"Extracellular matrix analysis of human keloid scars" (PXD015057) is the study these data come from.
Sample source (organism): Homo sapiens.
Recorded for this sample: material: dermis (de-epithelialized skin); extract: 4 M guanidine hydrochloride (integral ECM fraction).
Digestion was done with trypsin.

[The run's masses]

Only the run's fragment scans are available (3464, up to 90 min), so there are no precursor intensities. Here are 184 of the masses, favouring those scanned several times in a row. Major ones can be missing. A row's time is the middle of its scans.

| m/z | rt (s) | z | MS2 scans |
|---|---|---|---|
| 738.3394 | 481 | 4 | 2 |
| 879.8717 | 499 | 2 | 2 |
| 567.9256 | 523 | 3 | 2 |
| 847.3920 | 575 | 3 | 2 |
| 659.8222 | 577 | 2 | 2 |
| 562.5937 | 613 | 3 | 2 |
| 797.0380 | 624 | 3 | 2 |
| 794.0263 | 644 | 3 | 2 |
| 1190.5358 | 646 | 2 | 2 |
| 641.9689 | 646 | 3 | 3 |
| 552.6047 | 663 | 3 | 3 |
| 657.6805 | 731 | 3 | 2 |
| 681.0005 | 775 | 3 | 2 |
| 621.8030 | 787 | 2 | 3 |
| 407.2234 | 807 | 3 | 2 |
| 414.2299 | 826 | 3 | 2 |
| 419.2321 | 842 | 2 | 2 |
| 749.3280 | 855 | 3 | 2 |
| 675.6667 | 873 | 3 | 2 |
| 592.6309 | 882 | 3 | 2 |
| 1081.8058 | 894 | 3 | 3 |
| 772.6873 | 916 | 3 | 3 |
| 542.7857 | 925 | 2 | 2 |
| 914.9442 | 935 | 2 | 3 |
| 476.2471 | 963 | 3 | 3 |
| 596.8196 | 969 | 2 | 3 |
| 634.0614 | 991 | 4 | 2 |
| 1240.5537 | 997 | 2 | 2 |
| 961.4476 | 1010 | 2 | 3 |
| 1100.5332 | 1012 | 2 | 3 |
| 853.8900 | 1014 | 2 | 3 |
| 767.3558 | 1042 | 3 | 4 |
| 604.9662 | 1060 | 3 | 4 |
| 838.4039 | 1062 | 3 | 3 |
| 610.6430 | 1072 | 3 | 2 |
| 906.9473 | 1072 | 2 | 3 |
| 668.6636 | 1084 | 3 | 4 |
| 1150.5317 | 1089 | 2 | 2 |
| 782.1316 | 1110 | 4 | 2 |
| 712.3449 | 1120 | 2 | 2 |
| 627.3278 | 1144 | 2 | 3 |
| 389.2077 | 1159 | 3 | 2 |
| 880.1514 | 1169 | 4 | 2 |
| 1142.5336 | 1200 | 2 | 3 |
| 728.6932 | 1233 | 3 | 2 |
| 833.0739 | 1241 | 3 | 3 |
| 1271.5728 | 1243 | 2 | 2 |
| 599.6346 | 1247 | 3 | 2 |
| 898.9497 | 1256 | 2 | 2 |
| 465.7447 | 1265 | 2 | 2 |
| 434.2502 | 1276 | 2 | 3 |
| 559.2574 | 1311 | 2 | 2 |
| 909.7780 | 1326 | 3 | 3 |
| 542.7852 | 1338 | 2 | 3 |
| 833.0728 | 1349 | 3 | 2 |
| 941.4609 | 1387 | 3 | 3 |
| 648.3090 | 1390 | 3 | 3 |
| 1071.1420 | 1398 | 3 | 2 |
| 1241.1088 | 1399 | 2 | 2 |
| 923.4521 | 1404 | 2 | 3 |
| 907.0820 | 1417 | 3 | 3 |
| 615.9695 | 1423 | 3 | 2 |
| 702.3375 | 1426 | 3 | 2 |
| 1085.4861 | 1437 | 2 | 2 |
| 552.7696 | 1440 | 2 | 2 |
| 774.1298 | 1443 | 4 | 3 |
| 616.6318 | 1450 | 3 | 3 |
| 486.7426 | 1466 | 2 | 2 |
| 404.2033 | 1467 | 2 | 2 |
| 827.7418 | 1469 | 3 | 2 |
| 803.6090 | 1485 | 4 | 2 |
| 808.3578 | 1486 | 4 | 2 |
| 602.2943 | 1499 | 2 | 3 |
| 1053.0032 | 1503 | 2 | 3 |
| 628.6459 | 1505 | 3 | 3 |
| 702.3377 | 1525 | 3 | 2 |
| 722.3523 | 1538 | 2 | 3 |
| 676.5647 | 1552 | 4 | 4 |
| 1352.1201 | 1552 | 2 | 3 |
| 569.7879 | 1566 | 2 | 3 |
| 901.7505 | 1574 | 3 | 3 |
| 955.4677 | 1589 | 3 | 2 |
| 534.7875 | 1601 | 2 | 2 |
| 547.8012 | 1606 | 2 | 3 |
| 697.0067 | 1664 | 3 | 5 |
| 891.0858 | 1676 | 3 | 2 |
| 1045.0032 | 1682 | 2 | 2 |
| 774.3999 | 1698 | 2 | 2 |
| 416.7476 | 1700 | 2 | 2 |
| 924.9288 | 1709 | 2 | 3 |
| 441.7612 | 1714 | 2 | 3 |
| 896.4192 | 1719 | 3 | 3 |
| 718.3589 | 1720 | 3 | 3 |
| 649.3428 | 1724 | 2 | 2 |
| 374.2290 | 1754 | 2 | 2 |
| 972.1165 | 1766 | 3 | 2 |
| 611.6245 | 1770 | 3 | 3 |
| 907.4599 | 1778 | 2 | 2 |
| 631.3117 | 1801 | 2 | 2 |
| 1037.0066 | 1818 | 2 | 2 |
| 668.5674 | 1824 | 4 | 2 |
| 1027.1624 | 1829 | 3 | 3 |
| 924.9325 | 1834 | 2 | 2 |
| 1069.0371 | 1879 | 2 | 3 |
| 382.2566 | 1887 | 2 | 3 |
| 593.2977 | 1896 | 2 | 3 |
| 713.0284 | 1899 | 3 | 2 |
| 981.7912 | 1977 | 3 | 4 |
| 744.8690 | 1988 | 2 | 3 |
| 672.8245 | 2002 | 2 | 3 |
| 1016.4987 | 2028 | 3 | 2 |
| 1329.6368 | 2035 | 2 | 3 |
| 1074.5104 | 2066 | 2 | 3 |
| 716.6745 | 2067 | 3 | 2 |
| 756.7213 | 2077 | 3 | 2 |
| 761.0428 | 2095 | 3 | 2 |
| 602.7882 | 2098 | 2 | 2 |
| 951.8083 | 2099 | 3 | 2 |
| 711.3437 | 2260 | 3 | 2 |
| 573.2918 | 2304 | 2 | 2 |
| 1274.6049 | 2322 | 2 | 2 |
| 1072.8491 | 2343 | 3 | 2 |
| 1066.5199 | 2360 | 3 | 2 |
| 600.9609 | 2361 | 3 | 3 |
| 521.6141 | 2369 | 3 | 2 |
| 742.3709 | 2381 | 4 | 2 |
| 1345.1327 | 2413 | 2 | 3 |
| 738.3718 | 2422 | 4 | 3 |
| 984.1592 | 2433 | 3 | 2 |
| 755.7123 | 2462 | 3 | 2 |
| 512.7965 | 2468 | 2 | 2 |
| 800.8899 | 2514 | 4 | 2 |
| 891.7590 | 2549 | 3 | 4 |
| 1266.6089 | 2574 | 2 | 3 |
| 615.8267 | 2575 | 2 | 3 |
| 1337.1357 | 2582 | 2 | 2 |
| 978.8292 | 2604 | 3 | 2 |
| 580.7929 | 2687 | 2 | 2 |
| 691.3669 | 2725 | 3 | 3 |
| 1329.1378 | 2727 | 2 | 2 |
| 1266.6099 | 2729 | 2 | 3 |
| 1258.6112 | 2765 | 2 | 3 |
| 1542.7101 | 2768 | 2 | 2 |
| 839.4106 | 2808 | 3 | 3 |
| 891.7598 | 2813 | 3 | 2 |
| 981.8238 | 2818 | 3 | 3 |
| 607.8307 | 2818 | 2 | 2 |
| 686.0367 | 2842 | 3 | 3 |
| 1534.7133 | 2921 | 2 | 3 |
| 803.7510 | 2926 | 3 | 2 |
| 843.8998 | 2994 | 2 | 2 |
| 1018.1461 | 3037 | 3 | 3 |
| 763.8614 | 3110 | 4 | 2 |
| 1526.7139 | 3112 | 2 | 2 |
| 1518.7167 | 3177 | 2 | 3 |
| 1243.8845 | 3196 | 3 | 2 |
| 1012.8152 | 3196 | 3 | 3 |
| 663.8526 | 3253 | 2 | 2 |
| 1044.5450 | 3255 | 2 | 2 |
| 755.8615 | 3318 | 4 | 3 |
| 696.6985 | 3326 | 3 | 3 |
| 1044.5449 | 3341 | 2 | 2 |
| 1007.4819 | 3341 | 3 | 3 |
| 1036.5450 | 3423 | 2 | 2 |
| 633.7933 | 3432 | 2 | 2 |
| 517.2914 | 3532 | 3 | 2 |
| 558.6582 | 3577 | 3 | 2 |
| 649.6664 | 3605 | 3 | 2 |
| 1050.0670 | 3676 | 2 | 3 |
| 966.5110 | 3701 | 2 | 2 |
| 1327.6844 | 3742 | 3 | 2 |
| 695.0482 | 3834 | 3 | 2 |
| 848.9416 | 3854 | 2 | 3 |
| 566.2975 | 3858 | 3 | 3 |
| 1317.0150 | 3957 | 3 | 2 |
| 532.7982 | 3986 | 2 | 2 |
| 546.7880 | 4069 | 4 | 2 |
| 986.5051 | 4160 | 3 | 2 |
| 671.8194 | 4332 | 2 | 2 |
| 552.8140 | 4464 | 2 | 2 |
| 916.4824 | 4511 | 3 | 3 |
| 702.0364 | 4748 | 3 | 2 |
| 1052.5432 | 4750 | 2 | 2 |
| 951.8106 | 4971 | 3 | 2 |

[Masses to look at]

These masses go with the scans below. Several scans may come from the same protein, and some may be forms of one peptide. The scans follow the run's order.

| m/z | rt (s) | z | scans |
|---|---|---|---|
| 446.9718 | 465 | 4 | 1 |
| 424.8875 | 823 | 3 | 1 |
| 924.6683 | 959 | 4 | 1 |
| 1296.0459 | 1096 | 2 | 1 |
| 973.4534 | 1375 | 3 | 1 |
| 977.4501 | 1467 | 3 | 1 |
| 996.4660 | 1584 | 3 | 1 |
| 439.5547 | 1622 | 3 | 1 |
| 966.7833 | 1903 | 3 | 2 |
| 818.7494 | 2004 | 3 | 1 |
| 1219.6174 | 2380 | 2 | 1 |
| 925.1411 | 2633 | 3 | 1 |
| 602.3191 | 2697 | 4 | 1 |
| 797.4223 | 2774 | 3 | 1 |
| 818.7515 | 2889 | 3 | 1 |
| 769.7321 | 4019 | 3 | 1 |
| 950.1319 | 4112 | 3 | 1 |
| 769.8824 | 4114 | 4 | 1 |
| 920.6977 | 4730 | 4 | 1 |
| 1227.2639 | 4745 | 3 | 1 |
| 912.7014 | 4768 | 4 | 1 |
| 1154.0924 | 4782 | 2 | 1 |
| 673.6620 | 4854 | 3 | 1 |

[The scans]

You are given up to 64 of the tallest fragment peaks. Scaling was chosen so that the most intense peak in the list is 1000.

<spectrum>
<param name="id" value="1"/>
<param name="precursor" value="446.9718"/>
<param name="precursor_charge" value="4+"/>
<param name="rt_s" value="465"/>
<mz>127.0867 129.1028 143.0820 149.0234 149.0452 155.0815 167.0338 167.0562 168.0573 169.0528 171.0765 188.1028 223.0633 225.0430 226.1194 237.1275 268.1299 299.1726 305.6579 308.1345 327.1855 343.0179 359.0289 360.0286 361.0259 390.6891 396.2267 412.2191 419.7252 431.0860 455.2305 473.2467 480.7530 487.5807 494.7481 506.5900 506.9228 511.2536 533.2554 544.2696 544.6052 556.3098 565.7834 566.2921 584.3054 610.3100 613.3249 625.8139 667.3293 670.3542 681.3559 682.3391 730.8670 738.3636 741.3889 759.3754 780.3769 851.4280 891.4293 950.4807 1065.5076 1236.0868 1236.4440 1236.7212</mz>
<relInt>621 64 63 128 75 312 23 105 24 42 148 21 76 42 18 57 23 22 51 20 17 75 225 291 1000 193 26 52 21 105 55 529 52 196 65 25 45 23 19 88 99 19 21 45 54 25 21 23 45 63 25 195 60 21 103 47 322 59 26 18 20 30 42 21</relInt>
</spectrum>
Likeliest peptide: GPP(+15.99)GPP(+15.99)GKDGLP(+15.99)GHP(+15.99)GQR 0.70
Ion assignments: 127.0867: a2, 143.0820: int. P(+15.99)G-CO, 155.0815: b2, 171.0765: int. P(+15.99)G, 237.1275: y4^2, 268.1299: b3, 299.1726: int. P(+15.99)GK, 305.6579: y5^2, 308.1345: int. P(+15.99)GH, 390.6891: y7^2, 396.2267: int. PP(+15.99)GK, 455.2305: y13^3, 473.2467: y4, 487.5807: y14^3, 506.5900: y15^3, 506.9228: y15^3 M+1, 511.2536: int. PP(+15.99)GKD, 533.2554: y10^2, 544.2696: y16^3, 544.6052: y16^3 M+1, 566.2921: int. P(+15.99)GPP(+15.99)GK, 584.3054: int. P(+15.99)GKDGL, 610.3100: y5, 625.8139: y12^2, 667.3293: y6, 682.3391: y13^2, 730.8670: y14^2, 759.3754: y15^2, 780.3769: y7, 950.4807: y9, 1065.5076: y10

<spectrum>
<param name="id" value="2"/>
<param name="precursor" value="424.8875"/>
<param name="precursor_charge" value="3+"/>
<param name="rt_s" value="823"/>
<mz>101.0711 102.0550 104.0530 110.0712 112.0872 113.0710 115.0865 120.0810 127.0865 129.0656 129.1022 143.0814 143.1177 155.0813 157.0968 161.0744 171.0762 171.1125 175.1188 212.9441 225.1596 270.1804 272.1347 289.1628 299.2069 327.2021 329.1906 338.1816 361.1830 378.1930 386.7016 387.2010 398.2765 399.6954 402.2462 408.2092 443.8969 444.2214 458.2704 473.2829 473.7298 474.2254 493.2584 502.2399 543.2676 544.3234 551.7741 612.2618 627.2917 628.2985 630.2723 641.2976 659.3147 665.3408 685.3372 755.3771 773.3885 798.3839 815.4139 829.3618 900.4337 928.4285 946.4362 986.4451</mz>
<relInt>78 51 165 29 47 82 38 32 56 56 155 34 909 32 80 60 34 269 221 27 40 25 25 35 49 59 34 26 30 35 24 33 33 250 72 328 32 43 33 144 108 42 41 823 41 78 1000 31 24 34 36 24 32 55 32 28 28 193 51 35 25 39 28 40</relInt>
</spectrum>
Likeliest peptide: GIVGMP(+15.99)GQRGER 0.99
Ion assignments: 101.0711: Imm-Q, 102.0550: Imm-E, 104.0530: Imm-M, 112.0872: Imm-R-NH3, 129.1022: int. VG-CO, 143.0814: int. P(+15.99)G-CO, 143.1177: a2, 157.0968: int. VG, 171.0762: int. P(+15.99)G, 171.1125: b2, 175.1188: y1, 270.1804: b3, 299.2069: a4, 327.2021: b4, 361.1830: y3, 399.6954: y7-NH3^2, 408.2092: y7^2, 473.7298: y8^2, 502.2399: y9^2, 551.7741: y10^2, 641.2976: int. P(+15.99)GQRGE, 685.3372: y6-NH3, 798.3839: y7-NH3, 815.4139: y7, 986.4451: y9-NH3

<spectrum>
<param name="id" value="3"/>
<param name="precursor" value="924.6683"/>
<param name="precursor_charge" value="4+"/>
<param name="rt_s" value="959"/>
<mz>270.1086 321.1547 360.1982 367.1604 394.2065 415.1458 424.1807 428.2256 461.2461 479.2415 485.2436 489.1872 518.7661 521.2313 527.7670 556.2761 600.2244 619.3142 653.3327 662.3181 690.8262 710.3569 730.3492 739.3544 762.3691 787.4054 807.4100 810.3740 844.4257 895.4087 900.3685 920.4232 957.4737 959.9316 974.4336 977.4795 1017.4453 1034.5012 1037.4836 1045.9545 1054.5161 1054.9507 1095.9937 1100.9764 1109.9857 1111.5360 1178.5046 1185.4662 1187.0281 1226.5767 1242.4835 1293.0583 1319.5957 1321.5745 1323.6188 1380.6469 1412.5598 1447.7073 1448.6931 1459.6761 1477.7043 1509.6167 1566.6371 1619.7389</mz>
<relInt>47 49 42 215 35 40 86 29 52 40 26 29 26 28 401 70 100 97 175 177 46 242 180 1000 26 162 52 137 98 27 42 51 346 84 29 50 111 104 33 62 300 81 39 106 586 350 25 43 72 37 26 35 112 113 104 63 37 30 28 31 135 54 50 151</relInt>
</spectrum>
Likeliest peptide: VGDRGPAGPP(+15.99)GGP(+15.99)GDKGDP(+15.99)GEDGQPGPDGPP(+15.99)GPAGTTGQR 0.70
Ion assignments: 270.1086: int. GPD, 360.1982: y3, 367.1604: int. PGPD, 394.2065: y8^2, 415.1458: int. DP(+15.99)GE, 424.1807: int. PGPDG, 428.2256: b4, 461.2461: y4, 479.2415: y10^2, 485.2436: b5, 518.7661: y11-H2O^2, 521.2313: int. PGPDGP, 527.7670: y11^2, 556.2761: y12^2, 600.2244: int. P(+15.99)GEDGQ, 619.3142: y6, 653.3327: b7, 662.3181: y14^2, 690.8262: y15^2, 710.3569: b8, 730.3492: y16-H2O^2, 739.3544: y16^2, 787.4054: y8, 807.4100: b9, 810.3740: b18^2, 844.4257: y9, 895.4087: b20^2, 957.4737: y10, 959.9316: b21^2, 977.4795: b11, 1017.4453: b22^2, 1034.5012: b12, 1045.9545: b23^2, 1100.9764: b24-H2O^2, 1109.9857: b24^2, 1178.5046: b26-NH3^2, 1187.0281: b26^2, 1226.5767: y13, 1293.0583: b28^2, 1319.5957: b15, 1321.5745: b29^2, 1323.6188: y14, 1380.6469: y15, 1477.7043: y16, 1619.7389: b18

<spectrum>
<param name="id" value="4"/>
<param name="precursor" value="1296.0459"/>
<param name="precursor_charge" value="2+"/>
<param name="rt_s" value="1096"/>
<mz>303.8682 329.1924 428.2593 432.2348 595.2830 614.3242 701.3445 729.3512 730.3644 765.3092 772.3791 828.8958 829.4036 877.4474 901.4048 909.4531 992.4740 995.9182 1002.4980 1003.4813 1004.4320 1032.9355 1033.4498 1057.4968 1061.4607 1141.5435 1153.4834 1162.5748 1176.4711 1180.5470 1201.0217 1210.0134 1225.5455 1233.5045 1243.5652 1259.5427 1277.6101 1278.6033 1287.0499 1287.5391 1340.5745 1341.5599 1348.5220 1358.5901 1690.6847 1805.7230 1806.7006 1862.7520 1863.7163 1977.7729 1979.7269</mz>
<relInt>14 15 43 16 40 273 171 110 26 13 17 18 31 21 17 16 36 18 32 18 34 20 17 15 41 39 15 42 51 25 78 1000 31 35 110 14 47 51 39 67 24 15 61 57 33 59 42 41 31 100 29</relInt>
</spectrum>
Likeliest peptide: GDP(+15.99)GPSGPP(+15.99)GPP(+15.99)GDDGERGDDGEVGPR 0.30
Ion assignments: 329.1924: y3, 428.2593: y4, 614.3242: y6, 729.3512: y7, 901.4048: y9, 995.9182: y20-NH3^2, 1004.4320: y20^2, 1032.9355: y21^2, 1033.4498: a12, 1057.4968: y10, 1061.4607: b12, 1153.4834: y24^2, 1201.0217: y25-H2O^2, 1210.0134: y25^2, 1225.5455: y12-H2O, 1233.5045: b14, 1243.5652: y12, 1287.0499: precursor-H2O^2, 1287.5391: precursor-NH3^2, 1340.5745: y13-H2O, 1341.5599: y13-NH3, 1348.5220: b15, 1358.5901: y13, 1690.6847: b18, 1862.7520: b20, 1977.7729: b21

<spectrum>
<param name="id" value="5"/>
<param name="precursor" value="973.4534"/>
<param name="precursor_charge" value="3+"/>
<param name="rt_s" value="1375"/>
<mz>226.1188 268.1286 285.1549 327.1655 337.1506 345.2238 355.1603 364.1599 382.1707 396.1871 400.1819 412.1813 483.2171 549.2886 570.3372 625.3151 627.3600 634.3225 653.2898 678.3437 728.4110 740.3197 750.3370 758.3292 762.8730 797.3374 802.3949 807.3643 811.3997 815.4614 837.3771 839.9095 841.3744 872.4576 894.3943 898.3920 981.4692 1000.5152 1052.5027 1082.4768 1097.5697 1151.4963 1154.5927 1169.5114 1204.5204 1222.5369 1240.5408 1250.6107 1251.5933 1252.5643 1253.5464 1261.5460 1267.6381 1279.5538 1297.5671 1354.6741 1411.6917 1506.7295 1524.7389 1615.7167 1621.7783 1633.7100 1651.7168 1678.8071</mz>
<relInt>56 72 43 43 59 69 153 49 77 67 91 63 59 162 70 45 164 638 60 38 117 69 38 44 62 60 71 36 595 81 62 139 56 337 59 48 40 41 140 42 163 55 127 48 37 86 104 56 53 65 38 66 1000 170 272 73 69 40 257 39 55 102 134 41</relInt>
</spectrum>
Likeliest peptide: GPTGSP(+15.99)GTSGPP(+15.99)GSAGPP(+15.99)GSP(+15.99)GPQGSTGPQGIR 0.70
Ion assignments: 226.1188: int. PQ, 268.1286: int. GPP(+15.99), 345.2238: y3, 355.1603: int. SGPP(+15.99), 382.1707: b5-H2O, 396.1871: int. P(+15.99)GPQ, 400.1819: b5, 483.2171: int. PP(+15.99)GSAG, 549.2886: y11^2, 570.3372: y5, 625.3151: y13-H2O^2, 627.3600: y6, 634.3225: y13^2, 653.2898: b8-H2O, 728.4110: y7, 740.3197: b9-H2O, 758.3292: b9, 762.8730: y16^2, 797.3374: b10-H2O, 802.3949: y17-H2O^2, 811.3997: y17^2, 839.9095: y18^2, 872.4576: y9, 894.3943: b11-H2O, 1000.5152: y10, 1052.5027: y23^2, 1082.4768: b13, 1097.5697: y11, 1151.4963: b14-H2O, 1154.5927: y12, 1169.5114: b14, 1222.5369: b15-H2O, 1240.5408: b15, 1250.6107: y13-NH3, 1267.6381: y13, 1279.5538: b16-H2O, 1297.5671: b16, 1354.6741: y14, 1411.6917: y15, 1506.7295: y16-H2O, 1524.7389: y16, 1621.7783: y17, 1633.7100: b20-H2O, 1651.7168: b20, 1678.8071: y18

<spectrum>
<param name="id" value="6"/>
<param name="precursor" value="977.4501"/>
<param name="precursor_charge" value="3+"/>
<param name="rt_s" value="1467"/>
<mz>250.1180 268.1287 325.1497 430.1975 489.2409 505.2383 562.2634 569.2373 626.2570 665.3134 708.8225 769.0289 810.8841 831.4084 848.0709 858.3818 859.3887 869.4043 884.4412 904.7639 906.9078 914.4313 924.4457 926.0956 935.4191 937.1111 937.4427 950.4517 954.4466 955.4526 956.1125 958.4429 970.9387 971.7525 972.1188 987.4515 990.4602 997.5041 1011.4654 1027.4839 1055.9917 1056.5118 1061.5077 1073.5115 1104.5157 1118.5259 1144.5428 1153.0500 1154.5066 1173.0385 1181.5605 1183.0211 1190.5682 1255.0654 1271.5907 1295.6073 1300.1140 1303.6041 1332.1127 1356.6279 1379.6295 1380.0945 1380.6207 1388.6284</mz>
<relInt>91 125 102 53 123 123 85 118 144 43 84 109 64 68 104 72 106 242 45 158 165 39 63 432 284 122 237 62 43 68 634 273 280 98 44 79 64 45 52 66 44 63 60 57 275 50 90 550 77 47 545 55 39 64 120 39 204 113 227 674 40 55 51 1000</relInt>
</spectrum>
Likeliest peptide: GPP(+15.99)GPM(+15.99)GPPGLAGPP(+15.99)GESGREGAP(+15.99)GAEGSP(+15.99)GR 0.55; else GPP(+15.99)GP(+15.99)MGPPGLAGPP(+15.99)GESGREGAP(+15.99)GAEGSP(+15.99)GR 0.20
The fragments leave the site open.
Ion assignments under the best match: 250.1180: b3-H2O, 268.1287: b3, 325.1497: b4, 430.1975: y9^2, 489.2409: y5, 505.2383: b6-CH4SO, 562.2634: b7-CH4SO, 569.2373: b6, 626.2570: b7, 665.3134: y14^2, 708.8225: y15^2, 858.3818: y18^2, 859.3887: y9, 906.9078: y19^2, 926.0956: y30^3, 935.4191: y20^2, 956.1125: precursor-CH4SO^3, 958.4429: y31^3, 970.9387: y21^2, 987.4515: y11, 990.4602: b11, 997.5041: b12-CH4SO, 1027.4839: y22^2, 1055.9917: y23^2, 1061.5077: b12, 1104.5157: y24^2, 1118.5259: b13, 1144.5428: y25-NH3^2, 1153.0500: y25^2, 1173.0385: y26-NH3^2, 1181.5605: y26^2, 1255.0654: y27^2, 1271.5907: y28-CH4SO^2, 1300.1140: y29-CH4SO^2, 1303.6041: y28^2, 1332.1127: y29^2, 1356.6279: y30-CH4SO^2, 1379.6295: y30-H2O^2, 1388.6284: y30^2

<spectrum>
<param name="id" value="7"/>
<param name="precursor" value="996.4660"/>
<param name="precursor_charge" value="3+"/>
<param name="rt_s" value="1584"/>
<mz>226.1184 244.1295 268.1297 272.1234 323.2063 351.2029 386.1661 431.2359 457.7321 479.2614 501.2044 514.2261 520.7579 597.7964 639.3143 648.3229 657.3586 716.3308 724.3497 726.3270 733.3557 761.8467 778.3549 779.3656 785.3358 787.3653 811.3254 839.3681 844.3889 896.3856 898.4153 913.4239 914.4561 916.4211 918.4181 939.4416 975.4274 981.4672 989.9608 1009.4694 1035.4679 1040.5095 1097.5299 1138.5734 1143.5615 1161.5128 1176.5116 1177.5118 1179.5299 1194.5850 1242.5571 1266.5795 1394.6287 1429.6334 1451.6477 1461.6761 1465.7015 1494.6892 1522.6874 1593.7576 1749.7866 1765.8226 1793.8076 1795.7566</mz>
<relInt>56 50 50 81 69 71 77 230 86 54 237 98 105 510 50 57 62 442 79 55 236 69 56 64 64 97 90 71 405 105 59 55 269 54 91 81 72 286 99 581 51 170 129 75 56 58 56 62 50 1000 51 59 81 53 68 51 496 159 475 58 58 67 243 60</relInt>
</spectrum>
Likeliest peptide: GDRGDP(+15.99)GPAGLP(+15.99)GSQGAP(+15.99)GTPGPVGAP(+15.99)GDAGQR 0.65
Ion assignments: 226.1184: int. GPA, 268.1297: int. P(+15.99)GP, 272.1234: int. P(+15.99)GT, 351.2029: int. PGPV, 386.1661: int. P(+15.99)GSQ, 431.2359: y4, 479.2614: int. PGPVGA, 501.2044: b5, 514.2261: int. P(+15.99)GSQGA, 520.7579: y11^2, 597.7964: y13^2, 639.3143: y14-H2O^2, 648.3229: y14^2, 716.3308: y7, 724.3497: y16-H2O^2, 726.3270: b16^2, 733.3557: y16^2, 761.8467: b17^2, 787.3653: y8, 839.3681: b9, 844.3889: y9, 896.3856: b10, 981.4672: a11, 989.9608: y22^2, 1009.4694: b11, 1040.5095: y11, 1097.5299: y12, 1179.5299: b13, 1194.5850: y13, 1266.5795: b14, 1394.6287: b15, 1451.6477: b16, 1465.7015: y16, 1494.6892: a17, 1522.6874: b17, 1593.7576: y18, 1793.8076: b20

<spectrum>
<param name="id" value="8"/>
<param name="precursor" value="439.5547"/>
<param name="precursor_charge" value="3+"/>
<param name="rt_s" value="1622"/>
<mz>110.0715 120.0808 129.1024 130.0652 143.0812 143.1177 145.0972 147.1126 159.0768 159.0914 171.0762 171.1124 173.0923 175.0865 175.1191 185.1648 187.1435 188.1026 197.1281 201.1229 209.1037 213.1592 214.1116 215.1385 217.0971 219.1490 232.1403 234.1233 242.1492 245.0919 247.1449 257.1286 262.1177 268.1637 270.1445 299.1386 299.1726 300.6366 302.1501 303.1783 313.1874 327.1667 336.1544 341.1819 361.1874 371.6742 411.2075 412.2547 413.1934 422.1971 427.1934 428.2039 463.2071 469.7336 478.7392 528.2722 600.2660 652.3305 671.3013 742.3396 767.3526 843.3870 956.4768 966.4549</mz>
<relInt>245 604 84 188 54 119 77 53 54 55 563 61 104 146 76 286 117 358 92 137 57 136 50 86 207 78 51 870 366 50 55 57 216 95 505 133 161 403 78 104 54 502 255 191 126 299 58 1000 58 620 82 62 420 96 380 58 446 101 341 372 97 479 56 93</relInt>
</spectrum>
Likeliest peptide: NFVLTAAHC(+57.02)AGR 0.99
Ion assignments: 110.0715: Imm-H, 120.0808: Imm-F, 143.0812: int. AA, 145.0972: int. TA-CO, 173.0923: int. TA, 175.1191: y1, 185.1648: int. VL-CO, 187.1435: int. LT-CO, 197.1281: int. LT-H2O, 209.1037: int. AH, 213.1592: int. VL, 215.1385: int. LT, 219.1490: int. FV-CO, 232.1403: y2, 234.1233: a2, 245.0919: b2-NH3, 247.1449: int. FV, 262.1177: b2, 300.6366: y5^2, 303.1783: y3, 336.1544: y6^2, 361.1874: b3, 371.6742: y7^2, 413.1934: y8-H2O^2, 422.1971: y8^2, 463.2071: y4, 469.7336: y9-H2O^2, 478.7392: y9^2, 528.2722: y10^2, 600.2660: y5, 671.3013: y6, 742.3396: y7, 843.3870: y8, 956.4768: y9

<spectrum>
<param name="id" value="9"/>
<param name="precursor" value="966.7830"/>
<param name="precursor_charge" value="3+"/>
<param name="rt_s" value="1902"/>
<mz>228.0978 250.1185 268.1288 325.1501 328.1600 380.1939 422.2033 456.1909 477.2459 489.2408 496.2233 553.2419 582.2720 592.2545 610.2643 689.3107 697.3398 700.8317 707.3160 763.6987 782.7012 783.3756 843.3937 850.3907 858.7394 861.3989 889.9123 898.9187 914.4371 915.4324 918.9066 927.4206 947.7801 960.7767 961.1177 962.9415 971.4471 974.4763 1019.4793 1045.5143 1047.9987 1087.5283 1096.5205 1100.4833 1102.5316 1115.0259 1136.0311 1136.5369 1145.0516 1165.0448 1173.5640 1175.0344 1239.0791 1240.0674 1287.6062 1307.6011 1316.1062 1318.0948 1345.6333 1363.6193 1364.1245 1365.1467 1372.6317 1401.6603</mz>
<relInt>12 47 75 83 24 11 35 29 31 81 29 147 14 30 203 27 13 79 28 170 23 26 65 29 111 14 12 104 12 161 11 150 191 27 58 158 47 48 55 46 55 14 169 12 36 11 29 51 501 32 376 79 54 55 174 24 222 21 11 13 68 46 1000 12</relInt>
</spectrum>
Likeliest peptide: GPP(+15.99)GPMGPPGLAGPP(+15.99)GESGREGAPGAEGSP(+15.99)GR 0.75
Ion assignments: 250.1185: b3-H2O, 268.1288: b3, 325.1501: b4, 328.1600: y3-NH3, 422.2033: b5, 456.1909: int. P(+15.99)GPMG, 489.2408: y5, 496.2233: int. PP(+15.99)GPM, 553.2419: b6, 582.2720: a7, 592.2545: b7-H2O, 610.2643: b7, 689.3107: y7, 700.8317: y15^2, 707.3160: b8, 843.3937: y9, 850.3907: y18^2, 861.3989: b10, 889.9123: y19-H2O^2, 898.9187: y19^2, 914.4371: y10, 915.4324: y30^3, 918.9066: y20-NH3^2, 927.4206: y20^2, 947.7801: y31^3, 960.7767: precursor-H2O^3, 961.1177: precursor-NH3^3, 962.9415: y21^2, 971.4471: y11, 974.4763: b11, 1019.4793: y22^2, 1045.5143: b12, 1047.9987: y23^2, 1087.5283: y24-H2O^2, 1096.5205: y24^2, 1100.4833: y12, 1102.5316: b13, 1136.0311: y25-H2O^2, 1136.5369: y25-NH3^2, 1145.0516: y25^2, 1165.0448: y26-NH3^2, 1173.5640: y26^2, 1239.0791: y27^2, 1287.6062: y28^2, 1307.6011: y29-NH3^2, 1316.1062: y29^2, 1363.6193: y30-H2O^2, 1364.1245: y30-NH3^2, 1372.6317: y30^2

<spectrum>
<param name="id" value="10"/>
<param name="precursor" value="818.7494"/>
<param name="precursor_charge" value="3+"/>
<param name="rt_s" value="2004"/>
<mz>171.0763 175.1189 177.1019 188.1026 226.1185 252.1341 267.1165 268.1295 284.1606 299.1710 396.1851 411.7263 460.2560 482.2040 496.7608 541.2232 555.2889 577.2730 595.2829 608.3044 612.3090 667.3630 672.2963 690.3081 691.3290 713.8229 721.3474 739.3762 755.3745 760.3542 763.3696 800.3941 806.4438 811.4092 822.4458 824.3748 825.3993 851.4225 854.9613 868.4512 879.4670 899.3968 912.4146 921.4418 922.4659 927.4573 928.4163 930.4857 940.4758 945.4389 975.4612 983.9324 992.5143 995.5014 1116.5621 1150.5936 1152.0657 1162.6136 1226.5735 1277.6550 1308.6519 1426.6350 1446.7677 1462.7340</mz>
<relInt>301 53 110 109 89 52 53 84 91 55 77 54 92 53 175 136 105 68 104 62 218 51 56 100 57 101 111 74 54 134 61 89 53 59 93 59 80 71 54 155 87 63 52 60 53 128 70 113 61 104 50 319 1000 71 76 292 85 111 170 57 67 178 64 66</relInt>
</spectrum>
Likeliest peptide: GPPGSAGAP(+15.99)GKDGLNGLP(+15.99)GPIGP(+15.99)P(+15.99)GPR 0.20; else GPPGSAGAP(+15.99)GKDGLNGLP(+15.99)GPIGPP(+15.99)GP(+15.99)R 0.20
The fragments leave the site open.
Ion assignments under the best match: 171.0763: int. P(+15.99)G, 175.1189: y1, 252.1341: b3, 268.1295: int. P(+15.99)GP, 284.1606: int. GLP(+15.99), 299.1710: int. P(+15.99)GK, 396.1851: b5, 411.7263: y8^2, 496.7608: y10^2, 555.2889: y5, 577.2730: b8-H2O, 595.2829: b8, 612.3090: y6, 822.4458: y8, 879.4670: y9, 930.4857: y19^2, 992.5143: y10, 1150.5936: y25^2, 1162.6136: y12, 1446.7677: y15, 1462.7340: b17

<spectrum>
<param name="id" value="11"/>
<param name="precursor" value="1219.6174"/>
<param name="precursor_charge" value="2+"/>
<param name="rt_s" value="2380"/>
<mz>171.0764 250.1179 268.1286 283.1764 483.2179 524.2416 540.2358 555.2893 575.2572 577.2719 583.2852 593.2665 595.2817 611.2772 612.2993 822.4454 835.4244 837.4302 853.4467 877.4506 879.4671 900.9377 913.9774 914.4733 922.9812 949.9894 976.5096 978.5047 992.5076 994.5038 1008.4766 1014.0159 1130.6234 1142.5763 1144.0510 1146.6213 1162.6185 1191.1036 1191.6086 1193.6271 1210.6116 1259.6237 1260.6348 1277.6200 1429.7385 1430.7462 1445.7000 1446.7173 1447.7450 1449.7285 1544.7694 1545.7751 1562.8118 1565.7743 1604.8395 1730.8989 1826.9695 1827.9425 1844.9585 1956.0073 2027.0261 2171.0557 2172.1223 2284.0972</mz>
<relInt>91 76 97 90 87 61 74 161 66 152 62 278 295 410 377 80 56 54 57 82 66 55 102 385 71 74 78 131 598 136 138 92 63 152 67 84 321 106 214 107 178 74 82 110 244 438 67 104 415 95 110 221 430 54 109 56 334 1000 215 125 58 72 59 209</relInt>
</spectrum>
Likeliest peptide: GPP(+15.99)GSAGAPGKDGLNGLPGPIGPP(+15.99)GP(+15.99)R 0.20; else GPP(+15.99)GSAGAPGKDGLNGLPGPIGP(+15.99)P(+15.99)GPR 0.20
The fragments leave the site open.
Ion assignments under the best match: 171.0764: int. P(+15.99)G, 250.1179: b3-H2O, 268.1286: b3, 283.1764: int. PGK, 483.2179: b6, 524.2416: b13-H2O^2, 540.2358: b7, 555.2893: y5, 593.2665: b8-H2O, 595.2817: y6-NH3, 611.2772: b8, 612.2993: y6, 822.4454: y8, 837.4302: y17^2, 879.4671: y9, 913.9774: b21^2, 914.4733: y19^2, 949.9894: y20^2, 976.5096: y10, 978.5047: y21^2, 1008.4766: b12, 1014.0159: y22^2, 1142.5763: y25^2, 1146.6213: y12, 1191.1036: y26^2, 1191.6086: y26^2 M+1, 1210.6116: precursor-H2O^2, 1260.6348: y13, 1430.7462: y15, 1445.7000: b17-NH3, 1545.7751: y16, 1730.8989: y18, 1826.9695: b21, 1827.9425: y19, 1956.0073: y21, 2027.0261: y22

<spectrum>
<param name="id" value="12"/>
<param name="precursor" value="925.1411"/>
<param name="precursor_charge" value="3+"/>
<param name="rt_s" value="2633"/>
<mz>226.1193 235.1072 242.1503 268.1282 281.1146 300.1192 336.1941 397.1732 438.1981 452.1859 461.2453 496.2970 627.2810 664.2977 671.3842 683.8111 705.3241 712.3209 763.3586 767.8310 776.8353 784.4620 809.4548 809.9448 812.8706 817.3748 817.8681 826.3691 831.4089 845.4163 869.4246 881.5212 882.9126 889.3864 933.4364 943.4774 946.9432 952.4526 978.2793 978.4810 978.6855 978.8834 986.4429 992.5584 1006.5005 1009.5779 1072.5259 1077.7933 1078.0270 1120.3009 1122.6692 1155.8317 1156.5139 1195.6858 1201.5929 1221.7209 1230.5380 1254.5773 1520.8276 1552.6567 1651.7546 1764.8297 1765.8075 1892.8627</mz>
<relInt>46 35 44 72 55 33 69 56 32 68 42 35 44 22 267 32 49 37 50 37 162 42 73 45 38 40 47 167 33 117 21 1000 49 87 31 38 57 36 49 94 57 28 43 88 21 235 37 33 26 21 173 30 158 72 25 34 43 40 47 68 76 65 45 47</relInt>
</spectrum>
Likeliest peptide: GEAGHP(+15.99)GPP(+15.99)GPP(+15.99)GPP(+15.99)GEVIQPLPIQASR 0.35
Ion assignments: 226.1193: int. QP, 242.1503: int. IQ, 268.1282: int. P(+15.99)GP, 300.1192: int. P(+15.99)GE, 336.1941: y6^2, 397.1732: int. PP(+15.99)GE, 438.1981: int. P(+15.99)GPP(+15.99)G, 452.1859: b5, 461.2453: y4, 496.2970: y9-H2O^2, 627.2810: b14^2, 671.3842: y6, 683.8111: b15^2, 712.3209: b16^2, 767.8310: b17-H2O^2, 776.8353: b17^2, 784.4620: y7, 809.4548: y15^2, 817.3748: b18-H2O^2, 826.3691: b18^2, 881.5212: y8, 882.9126: b19^2, 889.3864: b10, 946.9432: b20^2, 986.4429: b11, 992.5584: y9-NH3, 1009.5779: y9, 1122.6692: y10, 1156.5139: b13, 1221.7209: y11, 1520.8276: y14, 1552.6567: b17, 1651.7546: b18, 1764.8297: b19, 1892.8627: b20

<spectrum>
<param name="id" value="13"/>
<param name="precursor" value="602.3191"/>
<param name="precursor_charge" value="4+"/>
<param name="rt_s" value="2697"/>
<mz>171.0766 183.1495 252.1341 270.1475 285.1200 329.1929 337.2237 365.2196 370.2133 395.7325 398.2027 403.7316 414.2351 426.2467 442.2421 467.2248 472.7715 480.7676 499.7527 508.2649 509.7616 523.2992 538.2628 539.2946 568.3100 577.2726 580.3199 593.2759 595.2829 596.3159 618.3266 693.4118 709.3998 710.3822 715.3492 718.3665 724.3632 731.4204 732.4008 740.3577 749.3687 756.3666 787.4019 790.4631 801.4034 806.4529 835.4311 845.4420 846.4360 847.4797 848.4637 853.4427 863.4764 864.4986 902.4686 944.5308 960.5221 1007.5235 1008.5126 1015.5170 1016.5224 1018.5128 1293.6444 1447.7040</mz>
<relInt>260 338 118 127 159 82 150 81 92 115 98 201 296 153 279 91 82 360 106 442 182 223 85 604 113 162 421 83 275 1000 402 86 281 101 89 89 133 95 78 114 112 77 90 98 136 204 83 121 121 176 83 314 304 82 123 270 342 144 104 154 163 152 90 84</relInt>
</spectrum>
Likeliest peptide: GPPGSAGAPGKDGLNGLPGPIGPP(+15.99)GPR 0.35
Ion assignments: 171.0766: int. P(+15.99)G, 252.1341: b3, 270.1475: y5^2, 329.1929: y3, 365.2196: int. LPGP, 398.2027: int. PGKD, 403.7316: y8^2, 414.2351: int. KDGL, 442.2421: y4, 467.2248: b6, 480.7676: y10^2, 539.2946: y5, 568.3100: int. PGKDGL, 577.2726: b8-H2O, 595.2829: b8, 596.3159: y6, 709.3998: y7, 715.3492: b17-NH3^2, 806.4529: y8, 863.4764: y9, 960.5221: y10

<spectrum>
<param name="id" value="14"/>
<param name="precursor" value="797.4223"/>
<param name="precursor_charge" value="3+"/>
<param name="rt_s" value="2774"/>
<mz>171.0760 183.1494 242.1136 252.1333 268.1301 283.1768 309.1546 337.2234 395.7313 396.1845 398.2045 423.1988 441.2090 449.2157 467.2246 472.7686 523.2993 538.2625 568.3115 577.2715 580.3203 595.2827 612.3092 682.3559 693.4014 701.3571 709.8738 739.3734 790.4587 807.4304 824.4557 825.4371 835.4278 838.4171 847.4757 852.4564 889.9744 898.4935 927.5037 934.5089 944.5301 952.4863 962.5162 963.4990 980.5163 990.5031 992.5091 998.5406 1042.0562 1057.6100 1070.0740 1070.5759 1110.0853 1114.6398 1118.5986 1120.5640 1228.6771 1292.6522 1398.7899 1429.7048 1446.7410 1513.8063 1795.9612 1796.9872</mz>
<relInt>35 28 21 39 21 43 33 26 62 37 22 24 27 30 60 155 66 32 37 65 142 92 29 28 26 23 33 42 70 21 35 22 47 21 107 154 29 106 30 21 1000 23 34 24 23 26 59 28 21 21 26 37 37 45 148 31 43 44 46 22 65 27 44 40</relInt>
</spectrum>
Likeliest peptide: GPPGSAGAPGKDGLNGLPGPIGPPGPR 0.99
Ion assignments: 242.1136: int. PGS, 252.1333: b3, 283.1768: int. PGK, 309.1546: b4, 395.7313: y8^2, 396.1845: b5, 398.2045: int. PGKD, 441.2090: int. PGSAGA, 449.2157: b6-H2O, 467.2246: b6, 472.7686: y10^2, 523.2993: y5, 568.3115: int. PGKDGL, 577.2715: b8-H2O, 580.3203: y6, 595.2827: b8, 693.4014: y7, 790.4587: y8, 847.4757: y9, 889.9744: y19-NH3^2, 898.4935: y19^2, 927.5037: y10-NH3, 944.5301: y10, 962.5162: y21^2, 1057.6100: y11, 1070.0740: y24^2, 1070.5759: y24^2 M+1, 1110.0853: y25-NH3^2, 1114.6398: y12, 1118.5986: y25^2, 1228.6771: y13, 1398.7899: y15, 1429.7048: b17-NH3, 1446.7410: b17, 1513.8063: y16, 1795.9612: y19

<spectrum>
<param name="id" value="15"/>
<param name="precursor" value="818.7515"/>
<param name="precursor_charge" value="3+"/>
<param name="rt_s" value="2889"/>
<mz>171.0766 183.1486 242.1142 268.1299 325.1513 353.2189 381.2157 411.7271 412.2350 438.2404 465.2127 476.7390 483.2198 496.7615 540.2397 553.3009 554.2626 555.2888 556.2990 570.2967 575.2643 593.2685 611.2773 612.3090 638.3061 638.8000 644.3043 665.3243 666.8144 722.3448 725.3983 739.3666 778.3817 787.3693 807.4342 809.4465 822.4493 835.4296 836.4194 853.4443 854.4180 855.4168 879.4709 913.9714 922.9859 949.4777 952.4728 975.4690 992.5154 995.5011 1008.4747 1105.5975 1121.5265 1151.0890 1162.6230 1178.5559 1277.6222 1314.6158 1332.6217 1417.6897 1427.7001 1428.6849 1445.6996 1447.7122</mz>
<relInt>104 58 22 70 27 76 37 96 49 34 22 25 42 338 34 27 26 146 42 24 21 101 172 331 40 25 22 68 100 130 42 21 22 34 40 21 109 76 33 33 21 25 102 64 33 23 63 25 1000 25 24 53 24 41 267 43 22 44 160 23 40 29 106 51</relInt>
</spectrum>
Likeliest peptide: GPP(+15.99)GSAGAPGKDGLNGLP(+15.99)GPIGPP(+15.99)GP(+15.99)R 0.20; else GPP(+15.99)GSAGAPGKDGLNGLP(+15.99)GPIGP(+15.99)P(+15.99)GPR 0.20; else GP(+15.99)PGSAGAPGKDGLNGLP(+15.99)GPIGP(+15.99)P(+15.99)GPR 0.15; else GP(+15.99)PGSAGAPGKDGLNGLP(+15.99)GPIGPP(+15.99)GP(+15.99)R 0.15
The fragments leave the site open.
Ion assignments under the best match: 171.0766: int. P(+15.99)G, 268.1299: b3, 325.1513: b4, 381.2157: int. LP(+15.99)GP, 411.7271: y8^2, 465.2127: b6-H2O, 483.2198: b6, 496.7615: y10^2, 540.2397: b7, 553.3009: y11^2, 555.2888: y5, 593.2685: b8-H2O, 611.2773: b8, 612.3090: y6, 638.3061: b15-NH3^2, 666.8144: b16-NH3^2, 725.3983: y7, 822.4493: y8, 879.4709: y9, 913.9714: y19-NH3^2, 992.5154: y10, 1008.4747: b12, 1105.5975: y11, 1162.6230: y12, 1332.6217: b16-NH3, 1445.6996: b17-NH3

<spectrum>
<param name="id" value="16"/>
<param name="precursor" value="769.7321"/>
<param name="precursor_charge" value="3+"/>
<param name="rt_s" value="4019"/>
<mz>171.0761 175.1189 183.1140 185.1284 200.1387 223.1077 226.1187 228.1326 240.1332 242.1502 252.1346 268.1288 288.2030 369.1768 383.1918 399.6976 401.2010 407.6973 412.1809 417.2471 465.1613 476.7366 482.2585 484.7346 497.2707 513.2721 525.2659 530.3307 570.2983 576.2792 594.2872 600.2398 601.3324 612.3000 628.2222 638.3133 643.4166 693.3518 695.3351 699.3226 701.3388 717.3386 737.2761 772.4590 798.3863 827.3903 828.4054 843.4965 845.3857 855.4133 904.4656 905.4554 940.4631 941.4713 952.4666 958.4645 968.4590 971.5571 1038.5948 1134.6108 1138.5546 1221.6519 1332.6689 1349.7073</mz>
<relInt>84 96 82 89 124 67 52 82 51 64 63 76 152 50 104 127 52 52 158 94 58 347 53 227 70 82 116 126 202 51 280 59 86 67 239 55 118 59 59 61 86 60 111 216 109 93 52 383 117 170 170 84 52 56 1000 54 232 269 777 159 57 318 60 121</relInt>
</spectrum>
Likeliest peptide: QVVSSSEQLQSYQAEIIELR 0.99
Ion assignments: 175.1189: y1, 200.1387: a2, 228.1326: b2, 288.2030: y2, 417.2471: y3, 530.3307: y4, 643.4166: y5, 699.3226: b7-H2O, 717.3386: b7, 772.4590: y6, 827.3903: b8-H2O, 843.4965: y7, 940.4631: b9-H2O, 941.4713: b9-NH3, 971.5571: y8, 1134.6108: y9, 1221.6519: y10, 1332.6689: y11-NH3, 1349.7073: y11

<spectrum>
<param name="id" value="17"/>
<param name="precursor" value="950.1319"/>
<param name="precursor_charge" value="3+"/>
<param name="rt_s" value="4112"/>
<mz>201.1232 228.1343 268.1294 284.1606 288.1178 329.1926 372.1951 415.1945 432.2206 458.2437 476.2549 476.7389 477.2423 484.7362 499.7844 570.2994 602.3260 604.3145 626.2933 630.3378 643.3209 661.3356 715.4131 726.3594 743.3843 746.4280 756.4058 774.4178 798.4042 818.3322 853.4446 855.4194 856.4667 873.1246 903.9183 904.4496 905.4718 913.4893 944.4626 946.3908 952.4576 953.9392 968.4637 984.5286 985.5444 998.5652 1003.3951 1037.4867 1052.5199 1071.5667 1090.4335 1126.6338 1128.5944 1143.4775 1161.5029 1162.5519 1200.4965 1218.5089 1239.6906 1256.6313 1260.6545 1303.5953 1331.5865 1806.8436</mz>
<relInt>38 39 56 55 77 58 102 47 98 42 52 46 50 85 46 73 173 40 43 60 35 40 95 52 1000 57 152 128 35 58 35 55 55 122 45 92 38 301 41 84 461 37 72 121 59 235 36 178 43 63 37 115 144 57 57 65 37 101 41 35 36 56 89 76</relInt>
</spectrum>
Likeliest peptide: GFTGLQGLP(+15.99)GPPGPNGEQGSAGIP(+15.99)GPFGPR 0.30; else GFTGLQGLPGPP(+15.99)GPNGEQGSAGIP(+15.99)GPFGPR 0.05
The fragments leave the site open.
Ion assignments under the best match: 268.1294: int. P(+15.99)GP, 284.1606: int. GLP(+15.99), 329.1926: y3, 372.1951: y7^2, 458.2437: b5-H2O, 476.2549: b5, 604.3145: b6, 630.3378: y6, 643.3209: b7-H2O, 661.3356: b7, 726.3594: y7-NH3, 743.3843: y7, 756.4058: b8-H2O, 774.4178: b8, 856.4667: y8, 904.4496: y19^2, 913.4893: y9, 944.4626: precursor-NH3^3, 984.5286: y10, 1071.5667: y11, 1128.5944: y12, 1256.6313: y13

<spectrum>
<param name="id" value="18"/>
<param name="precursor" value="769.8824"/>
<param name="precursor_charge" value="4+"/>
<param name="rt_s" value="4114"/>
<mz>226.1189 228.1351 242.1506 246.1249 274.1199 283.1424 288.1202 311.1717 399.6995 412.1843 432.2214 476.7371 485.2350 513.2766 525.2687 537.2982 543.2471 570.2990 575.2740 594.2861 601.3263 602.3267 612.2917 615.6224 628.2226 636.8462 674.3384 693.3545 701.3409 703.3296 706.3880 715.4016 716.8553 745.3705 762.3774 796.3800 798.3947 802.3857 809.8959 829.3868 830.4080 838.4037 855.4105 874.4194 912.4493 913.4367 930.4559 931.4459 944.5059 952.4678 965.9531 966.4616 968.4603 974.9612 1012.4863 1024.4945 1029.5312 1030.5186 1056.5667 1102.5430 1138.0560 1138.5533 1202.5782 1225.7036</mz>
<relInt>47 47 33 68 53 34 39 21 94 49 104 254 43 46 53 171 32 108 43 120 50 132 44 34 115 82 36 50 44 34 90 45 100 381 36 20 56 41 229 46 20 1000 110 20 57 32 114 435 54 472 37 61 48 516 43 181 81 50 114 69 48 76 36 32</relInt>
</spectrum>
Likeliest peptide: VN(+0.98)GTWLQAGVVSWGEGC(+57.02)AQPNRPGIYTR with an M+2 precursor 0.40; else VNGTWLQAGVVSWGEGC(+57.02)AQPNRPGIYTR with an M+3 precursor 0.40; else VNGTWLQ(+0.98)AGVVSWGEGC(+57.02)AQPNRPGIYTR with an M+2 precursor 0.05
Either deamidation, or the instrument picked a heavier isotope.
Ion assignments under the best match: 226.1189: int. QP, 228.1351: int. AGV, 242.1506: int. LQ, 246.1249: int. SW-CO, 274.1199: int. SW, 537.2982: y9^2, 601.3263: y10^2, 636.8462: y11^2, 706.3880: y6, 716.8553: y12^2, 745.3705: y13^2, 809.8959: y14^2, 838.4037: y15^2, 931.4459: y16^2, 965.9531: y17-H2O^2, 966.4616: y17-H2O^2 M+1, 974.9612: y17^2, 1024.4945: y18^2, 1056.5667: y9-NH3, 1102.5430: y20^2, 1138.0560: y21^2, 1138.5533: y21^2 M+1

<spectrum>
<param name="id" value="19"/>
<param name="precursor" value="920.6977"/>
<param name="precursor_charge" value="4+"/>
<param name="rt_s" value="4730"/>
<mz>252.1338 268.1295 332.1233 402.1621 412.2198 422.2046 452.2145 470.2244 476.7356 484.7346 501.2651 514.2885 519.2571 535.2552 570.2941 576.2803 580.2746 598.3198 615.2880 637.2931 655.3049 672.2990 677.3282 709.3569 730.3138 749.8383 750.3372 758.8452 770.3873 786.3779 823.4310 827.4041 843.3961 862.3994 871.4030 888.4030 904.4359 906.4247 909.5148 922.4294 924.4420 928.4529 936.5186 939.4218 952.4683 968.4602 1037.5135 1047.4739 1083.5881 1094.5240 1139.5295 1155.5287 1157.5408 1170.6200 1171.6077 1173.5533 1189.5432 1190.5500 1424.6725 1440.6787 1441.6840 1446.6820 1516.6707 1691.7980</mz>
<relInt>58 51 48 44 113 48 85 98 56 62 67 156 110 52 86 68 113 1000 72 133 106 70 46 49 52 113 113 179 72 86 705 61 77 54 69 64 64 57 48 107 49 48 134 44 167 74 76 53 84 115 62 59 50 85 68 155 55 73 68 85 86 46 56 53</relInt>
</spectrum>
Likeliest peptide: TGDAGPVGPP(+15.99)GPPGPP(+15.99)GPPGPPSAGFDFSFLPQPPQEK 0.10; else TGDAGPVGPP(+15.99)GPPGPPGPP(+15.99)GPPSAGFDFSFLPQPPQEK 0.05; else TGDAGPVGPPGPP(+15.99)GPP(+15.99)GPPGPPSAGFDFSFLPQPPQEK 0.05
The fragments leave the site open.
Ion assignments under the best match: 252.1338: int. GPP, 268.1295: int. GPP(+15.99), 402.1621: b5, 412.2198: y7^2, 422.2046: int. P(+15.99)GPPG, 452.2145: int. PPQE, 501.2651: y4, 519.2571: int. PP(+15.99)GPPG, 580.2746: b7-H2O, 598.3198: y5, 637.2931: b8-H2O, 655.3049: b8, 677.3282: int. PQPPQE, 709.3569: y6-NH3, 823.4310: y7, 922.4294: b11, 936.5186: y8, 1083.5881: y9, 1170.6200: y10, 1173.5533: b14, 1440.6787: b17, 1441.6840: b17 M+1, 1691.7980: b20

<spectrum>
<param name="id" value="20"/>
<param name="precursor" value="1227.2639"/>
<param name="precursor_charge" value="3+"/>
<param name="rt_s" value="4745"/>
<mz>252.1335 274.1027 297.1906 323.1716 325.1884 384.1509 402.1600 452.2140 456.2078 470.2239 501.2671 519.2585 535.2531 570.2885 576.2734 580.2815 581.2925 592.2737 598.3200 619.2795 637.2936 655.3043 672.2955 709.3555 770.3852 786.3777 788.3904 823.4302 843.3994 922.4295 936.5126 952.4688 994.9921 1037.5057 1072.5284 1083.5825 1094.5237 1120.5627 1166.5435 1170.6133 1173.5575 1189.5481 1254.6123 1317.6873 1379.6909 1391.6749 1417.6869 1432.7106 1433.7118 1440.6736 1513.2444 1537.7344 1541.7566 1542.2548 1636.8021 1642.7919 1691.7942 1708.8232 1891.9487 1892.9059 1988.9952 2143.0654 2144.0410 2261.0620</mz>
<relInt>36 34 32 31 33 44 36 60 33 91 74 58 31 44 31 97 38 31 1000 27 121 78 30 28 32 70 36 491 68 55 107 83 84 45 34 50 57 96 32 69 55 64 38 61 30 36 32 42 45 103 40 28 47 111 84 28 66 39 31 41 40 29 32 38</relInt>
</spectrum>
Likeliest peptide: TGDAGPVGPP(+15.99)GPP(+15.99)GPPGPPGPPSAGFDFSFLPQPPQEK 0.35; else TGDAGPVGPP(+15.99)GPPGPP(+15.99)GPPGPPSAGFDFSFLPQPPQEK 0.30
The fragments leave the site open.
Ion assignments under the best match: 252.1335: int. GPP, 274.1027: b3, 323.1716: int. PQP, 325.1884: int. AGPV, 384.1509: b5-H2O, 402.1600: b5, 452.2140: int. PPQE, 501.2671: y4, 519.2585: int. PP(+15.99)GPPG, 535.2531: int. PP(+15.99)GPP(+15.99)G, 580.2815: b7-H2O, 581.2925: y5-NH3, 598.3200: y5, 637.2936: b8-H2O, 655.3043: b8, 709.3555: y6-NH3, 823.4302: y7, 922.4295: b11, 936.5126: y8, 994.9921: y18^2, 1083.5825: y9, 1120.5627: y21^2, 1170.6133: y10, 1189.5481: b14, 1317.6873: y11, 1379.6909: y27^2, 1432.7106: y12, 1433.7118: y12 M+1, 1440.6736: b17, 1513.2444: y30^2, 1537.7344: b18, 1541.7566: y31^2, 1542.2548: y31^2 M+1, 1636.8021: y14, 1691.7942: b20, 1891.9487: y17, 1988.9952: y18, 2143.0654: y20

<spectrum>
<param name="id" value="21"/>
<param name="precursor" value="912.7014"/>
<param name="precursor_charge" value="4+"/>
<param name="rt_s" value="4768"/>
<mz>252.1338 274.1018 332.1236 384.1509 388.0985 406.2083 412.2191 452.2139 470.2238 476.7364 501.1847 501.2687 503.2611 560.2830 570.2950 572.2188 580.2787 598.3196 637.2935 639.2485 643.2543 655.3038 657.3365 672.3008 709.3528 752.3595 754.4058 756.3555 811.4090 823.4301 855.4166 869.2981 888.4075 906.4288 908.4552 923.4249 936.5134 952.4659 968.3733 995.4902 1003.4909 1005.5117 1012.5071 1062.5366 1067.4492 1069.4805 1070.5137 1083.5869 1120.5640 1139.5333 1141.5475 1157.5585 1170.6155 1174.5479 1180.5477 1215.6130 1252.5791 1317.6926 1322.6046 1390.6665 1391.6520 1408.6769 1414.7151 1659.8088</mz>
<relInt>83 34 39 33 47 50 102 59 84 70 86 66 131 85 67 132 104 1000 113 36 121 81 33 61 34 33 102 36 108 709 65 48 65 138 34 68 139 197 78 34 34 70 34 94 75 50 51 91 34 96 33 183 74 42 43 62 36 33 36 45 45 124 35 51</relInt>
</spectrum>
Likeliest peptide: TGDAGPVGPPGPPGPPGPPGPPSAGFDFSFLPQPPQEK 0.90
Ion assignments: 252.1338: int. GPP, 274.1018: b3, 384.1509: b5-H2O, 406.2083: int. PGPPG, 412.2191: y7^2, 452.2139: int. PPQE, 501.2687: y4, 503.2611: int. PPGPPG, 580.2787: b7-H2O, 598.3196: y5, 637.2935: b8-H2O, 655.3038: b8, 709.3528: y6-NH3, 752.3595: b9, 823.4301: y7, 888.4075: b11-H2O, 906.4288: b11, 908.4552: precursor-NH3^4, 936.5134: y8, 1003.4909: b12, 1083.5869: y9, 1120.5640: y21^2, 1139.5333: b14-H2O, 1157.5585: b14, 1170.6155: y10, 1317.6926: y11, 1390.6665: b17-H2O, 1408.6769: b17, 1414.7151: y12-H2O, 1659.8088: b20

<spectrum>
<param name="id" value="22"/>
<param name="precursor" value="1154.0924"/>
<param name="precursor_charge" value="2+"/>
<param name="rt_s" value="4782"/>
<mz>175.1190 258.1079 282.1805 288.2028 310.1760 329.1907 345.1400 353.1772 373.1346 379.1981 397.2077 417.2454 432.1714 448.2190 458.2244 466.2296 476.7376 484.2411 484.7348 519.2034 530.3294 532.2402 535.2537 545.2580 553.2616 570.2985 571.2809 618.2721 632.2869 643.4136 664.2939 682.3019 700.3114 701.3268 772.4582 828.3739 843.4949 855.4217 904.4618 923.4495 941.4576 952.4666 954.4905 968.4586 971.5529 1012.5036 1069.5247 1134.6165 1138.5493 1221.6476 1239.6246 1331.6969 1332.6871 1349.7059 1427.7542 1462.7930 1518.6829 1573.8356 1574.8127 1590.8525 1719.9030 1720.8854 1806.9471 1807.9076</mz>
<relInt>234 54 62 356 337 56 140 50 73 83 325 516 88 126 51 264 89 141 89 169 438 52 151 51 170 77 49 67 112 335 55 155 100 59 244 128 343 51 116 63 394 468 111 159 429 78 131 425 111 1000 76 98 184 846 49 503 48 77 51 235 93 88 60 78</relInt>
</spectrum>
Same neutral mass as scan 16, in a different charge state, but 13 min later. Recurring here: scan 16's y4, y5, y6, y7, y8, y9, y10 and y11.
Likeliest peptide: QVVSSSEQLQSYQAEIIELR 0.99
Ion assignments: 175.1190: y1, 258.1079: int. EQ, 288.2028: y2, 310.1760: b3-NH3, 345.1400: int. SEQ, 397.2077: b4-NH3, 417.2454: y3, 432.1714: int. SSEQ, 458.2244: int. SEQL, 484.2411: b5-NH3, 530.3294: y4, 643.4136: y5, 700.3114: b7-NH3, 772.4582: y6, 828.3739: b8-NH3, 843.4949: y7, 941.4576: b9-NH3, 971.5529: y8, 1069.5247: b10-NH3, 1134.6165: y9, 1221.6476: y10, 1331.6969: y11-H2O, 1332.6871: y11-NH3, 1349.7059: y11, 1462.7930: y12, 1573.8356: y13-NH3, 1590.8525: y13, 1719.9030: y14

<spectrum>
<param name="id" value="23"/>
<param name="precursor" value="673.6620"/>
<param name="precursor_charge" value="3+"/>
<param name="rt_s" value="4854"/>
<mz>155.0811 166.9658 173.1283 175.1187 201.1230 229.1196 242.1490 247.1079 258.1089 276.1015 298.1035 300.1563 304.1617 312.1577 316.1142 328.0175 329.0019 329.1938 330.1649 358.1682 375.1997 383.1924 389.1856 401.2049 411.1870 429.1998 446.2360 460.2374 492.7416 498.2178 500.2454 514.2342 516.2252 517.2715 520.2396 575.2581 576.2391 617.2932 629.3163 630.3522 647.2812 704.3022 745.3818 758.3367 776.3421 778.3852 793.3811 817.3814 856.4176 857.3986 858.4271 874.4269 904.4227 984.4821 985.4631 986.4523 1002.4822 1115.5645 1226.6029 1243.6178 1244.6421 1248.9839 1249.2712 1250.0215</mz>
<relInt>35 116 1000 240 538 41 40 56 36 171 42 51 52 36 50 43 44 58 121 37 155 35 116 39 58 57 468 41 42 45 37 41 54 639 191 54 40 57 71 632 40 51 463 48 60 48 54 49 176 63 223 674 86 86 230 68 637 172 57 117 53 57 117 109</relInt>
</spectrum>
Likeliest peptide: SLEADLM(+15.99)QLQEDLAAAER 0.99
Ion assignments: 173.1283: a2, 175.1187: y1, 201.1230: b2, 229.1196: int. DL, 242.1490: int. QL, 258.1089: int. QE, 276.1015: int. M(+15.99)Q, 298.1035: int. EAD-H2O, 300.1563: int. ADL, 304.1617: y2, 312.1577: b3-H2O, 316.1142: int. EAD, 330.1649: b3, 358.1682: y3-NH3, 375.1997: y3, 383.1924: b4-H2O, 389.1856: int. LM(+15.99)Q, 401.2049: b4, 429.1998: y8-NH3^2, 446.2360: y4, 492.7416: y9-H2O^2, 498.2178: b5-H2O, 500.2454: y5-NH3, 516.2252: b5, 517.2715: y5, 629.3163: b6, 630.3522: y6, 745.3818: y7, 758.3367: b7-H2O, 776.3421: b7, 856.4176: y8-H2O, 857.3986: y8-NH3, 874.4269: y8, 984.4821: y9-H2O, 985.4631: y9-NH3, 1002.4822: y9, 1115.5645: y10, 1226.6029: y11-NH3, 1243.6178: y11

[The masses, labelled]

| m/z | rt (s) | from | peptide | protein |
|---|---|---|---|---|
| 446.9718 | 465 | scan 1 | GPP(+15.99)GPP(+15.99)GKDGLP(+15.99)GHP(+15.99)GQR (uncertain) | COL5A1 (or a close relative), if the peptide is right |
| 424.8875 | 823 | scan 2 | GIVGMP(+15.99)GQRGER | COL5A2 |
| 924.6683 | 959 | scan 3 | VGDRGPAGPP(+15.99)GGP(+15.99)GDKGDP(+15.99)GEDGQPGPDGPP(+15.99)GPAGTTGQR (uncertain) | COL5A2, if the peptide is right |
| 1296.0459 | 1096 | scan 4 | GDP(+15.99)GPSGPP(+15.99)GPP(+15.99)GDDGERGDDGEVGPR (only a guess) | COL5A1, if the peptide is right |
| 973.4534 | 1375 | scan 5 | GPTGSP(+15.99)GTSGPP(+15.99)GSAGPP(+15.99)GSP(+15.99)GPQGSTGPQGIR (uncertain) | COL5A2, if the peptide is right |
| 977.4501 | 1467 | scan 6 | GPP(+15.99)GPM(+15.99)GPPGLAGPP(+15.99)GESGREGAP(+15.99)GAEGSP(+15.99)GR (uncertain) | COL1A1, if the peptide is right |
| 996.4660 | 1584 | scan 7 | GDRGDP(+15.99)GPAGLP(+15.99)GSQGAP(+15.99)GTPGPVGAP(+15.99)GDAGQR (uncertain) | COL5A2, if the peptide is right |
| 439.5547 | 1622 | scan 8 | NFVLTAAHC(+57.02)AGR | CMA1 |
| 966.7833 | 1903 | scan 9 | GPP(+15.99)GPMGPPGLAGPP(+15.99)GESGREGAPGAEGSP(+15.99)GR (uncertain) | COL1A1, if the peptide is right |
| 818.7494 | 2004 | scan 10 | GPPGSAGAP(+15.99)GKDGLNGLP(+15.99)GPIGP(+15.99)P(+15.99)GPR (only a guess) | COL1A1, if the peptide is right |
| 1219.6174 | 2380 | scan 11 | GPP(+15.99)GSAGAPGKDGLNGLPGPIGPP(+15.99)GP(+15.99)R (only a guess) | COL1A1, if the peptide is right |
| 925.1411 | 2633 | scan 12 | GEAGHP(+15.99)GPP(+15.99)GPP(+15.99)GPP(+15.99)GEVIQPLPIQASR (only a guess) | COL5A1, if the peptide is right |
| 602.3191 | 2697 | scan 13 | GPPGSAGAPGKDGLNGLPGPIGPP(+15.99)GPR (only a guess) | COL1A1, if the peptide is right |
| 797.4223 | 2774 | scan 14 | GPPGSAGAPGKDGLNGLPGPIGPPGPR | COL1A1 |
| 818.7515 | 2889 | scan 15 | GPP(+15.99)GSAGAPGKDGLNGLP(+15.99)GPIGPP(+15.99)GP(+15.99)R (only a guess) | COL1A1, if the peptide is right |
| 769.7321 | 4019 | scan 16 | QVVSSSEQLQSYQAEIIELR | KRT31 (or a close relative) |
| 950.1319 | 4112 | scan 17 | GFTGLQGLP(+15.99)GPPGPNGEQGSAGIP(+15.99)GPFGPR (only a guess) | COL5A2, if the peptide is right |
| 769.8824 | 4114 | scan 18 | VN(+0.98)GTWLQAGVVSWGEGC(+57.02)AQPNRPGIYTR with an M+2 precursor (uncertain) | TPSB2 (or a close relative) |
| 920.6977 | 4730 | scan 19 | TGDAGPVGPP(+15.99)GPPGPP(+15.99)GPPGPPSAGFDFSFLPQPPQEK (only a guess) | COL1A1, if the peptide is right |
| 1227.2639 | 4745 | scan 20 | TGDAGPVGPP(+15.99)GPP(+15.99)GPPGPPGPPSAGFDFSFLPQPPQEK (only a guess) | COL1A1, if the peptide is right |
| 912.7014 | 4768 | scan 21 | TGDAGPVGPPGPPGPPGPPGPPSAGFDFSFLPQPPQEK | COL1A1 |
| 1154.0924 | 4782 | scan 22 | QVVSSSEQLQSYQAEIIELR | KRT31 (or a close relative) |
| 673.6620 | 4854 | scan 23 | SLEADLM(+15.99)QLQEDLAAAER | MYH11 |

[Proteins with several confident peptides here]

- Scans 14 and 21: 2 peptides of Collagen alpha-1(I) chain (COL1A1, P02452). These scans cover residues 1142-1168 and 1171-1208 of its 1464 residues. Scans 6, 9, 10, 11, 13, 15, 19 and 20 may belong here too.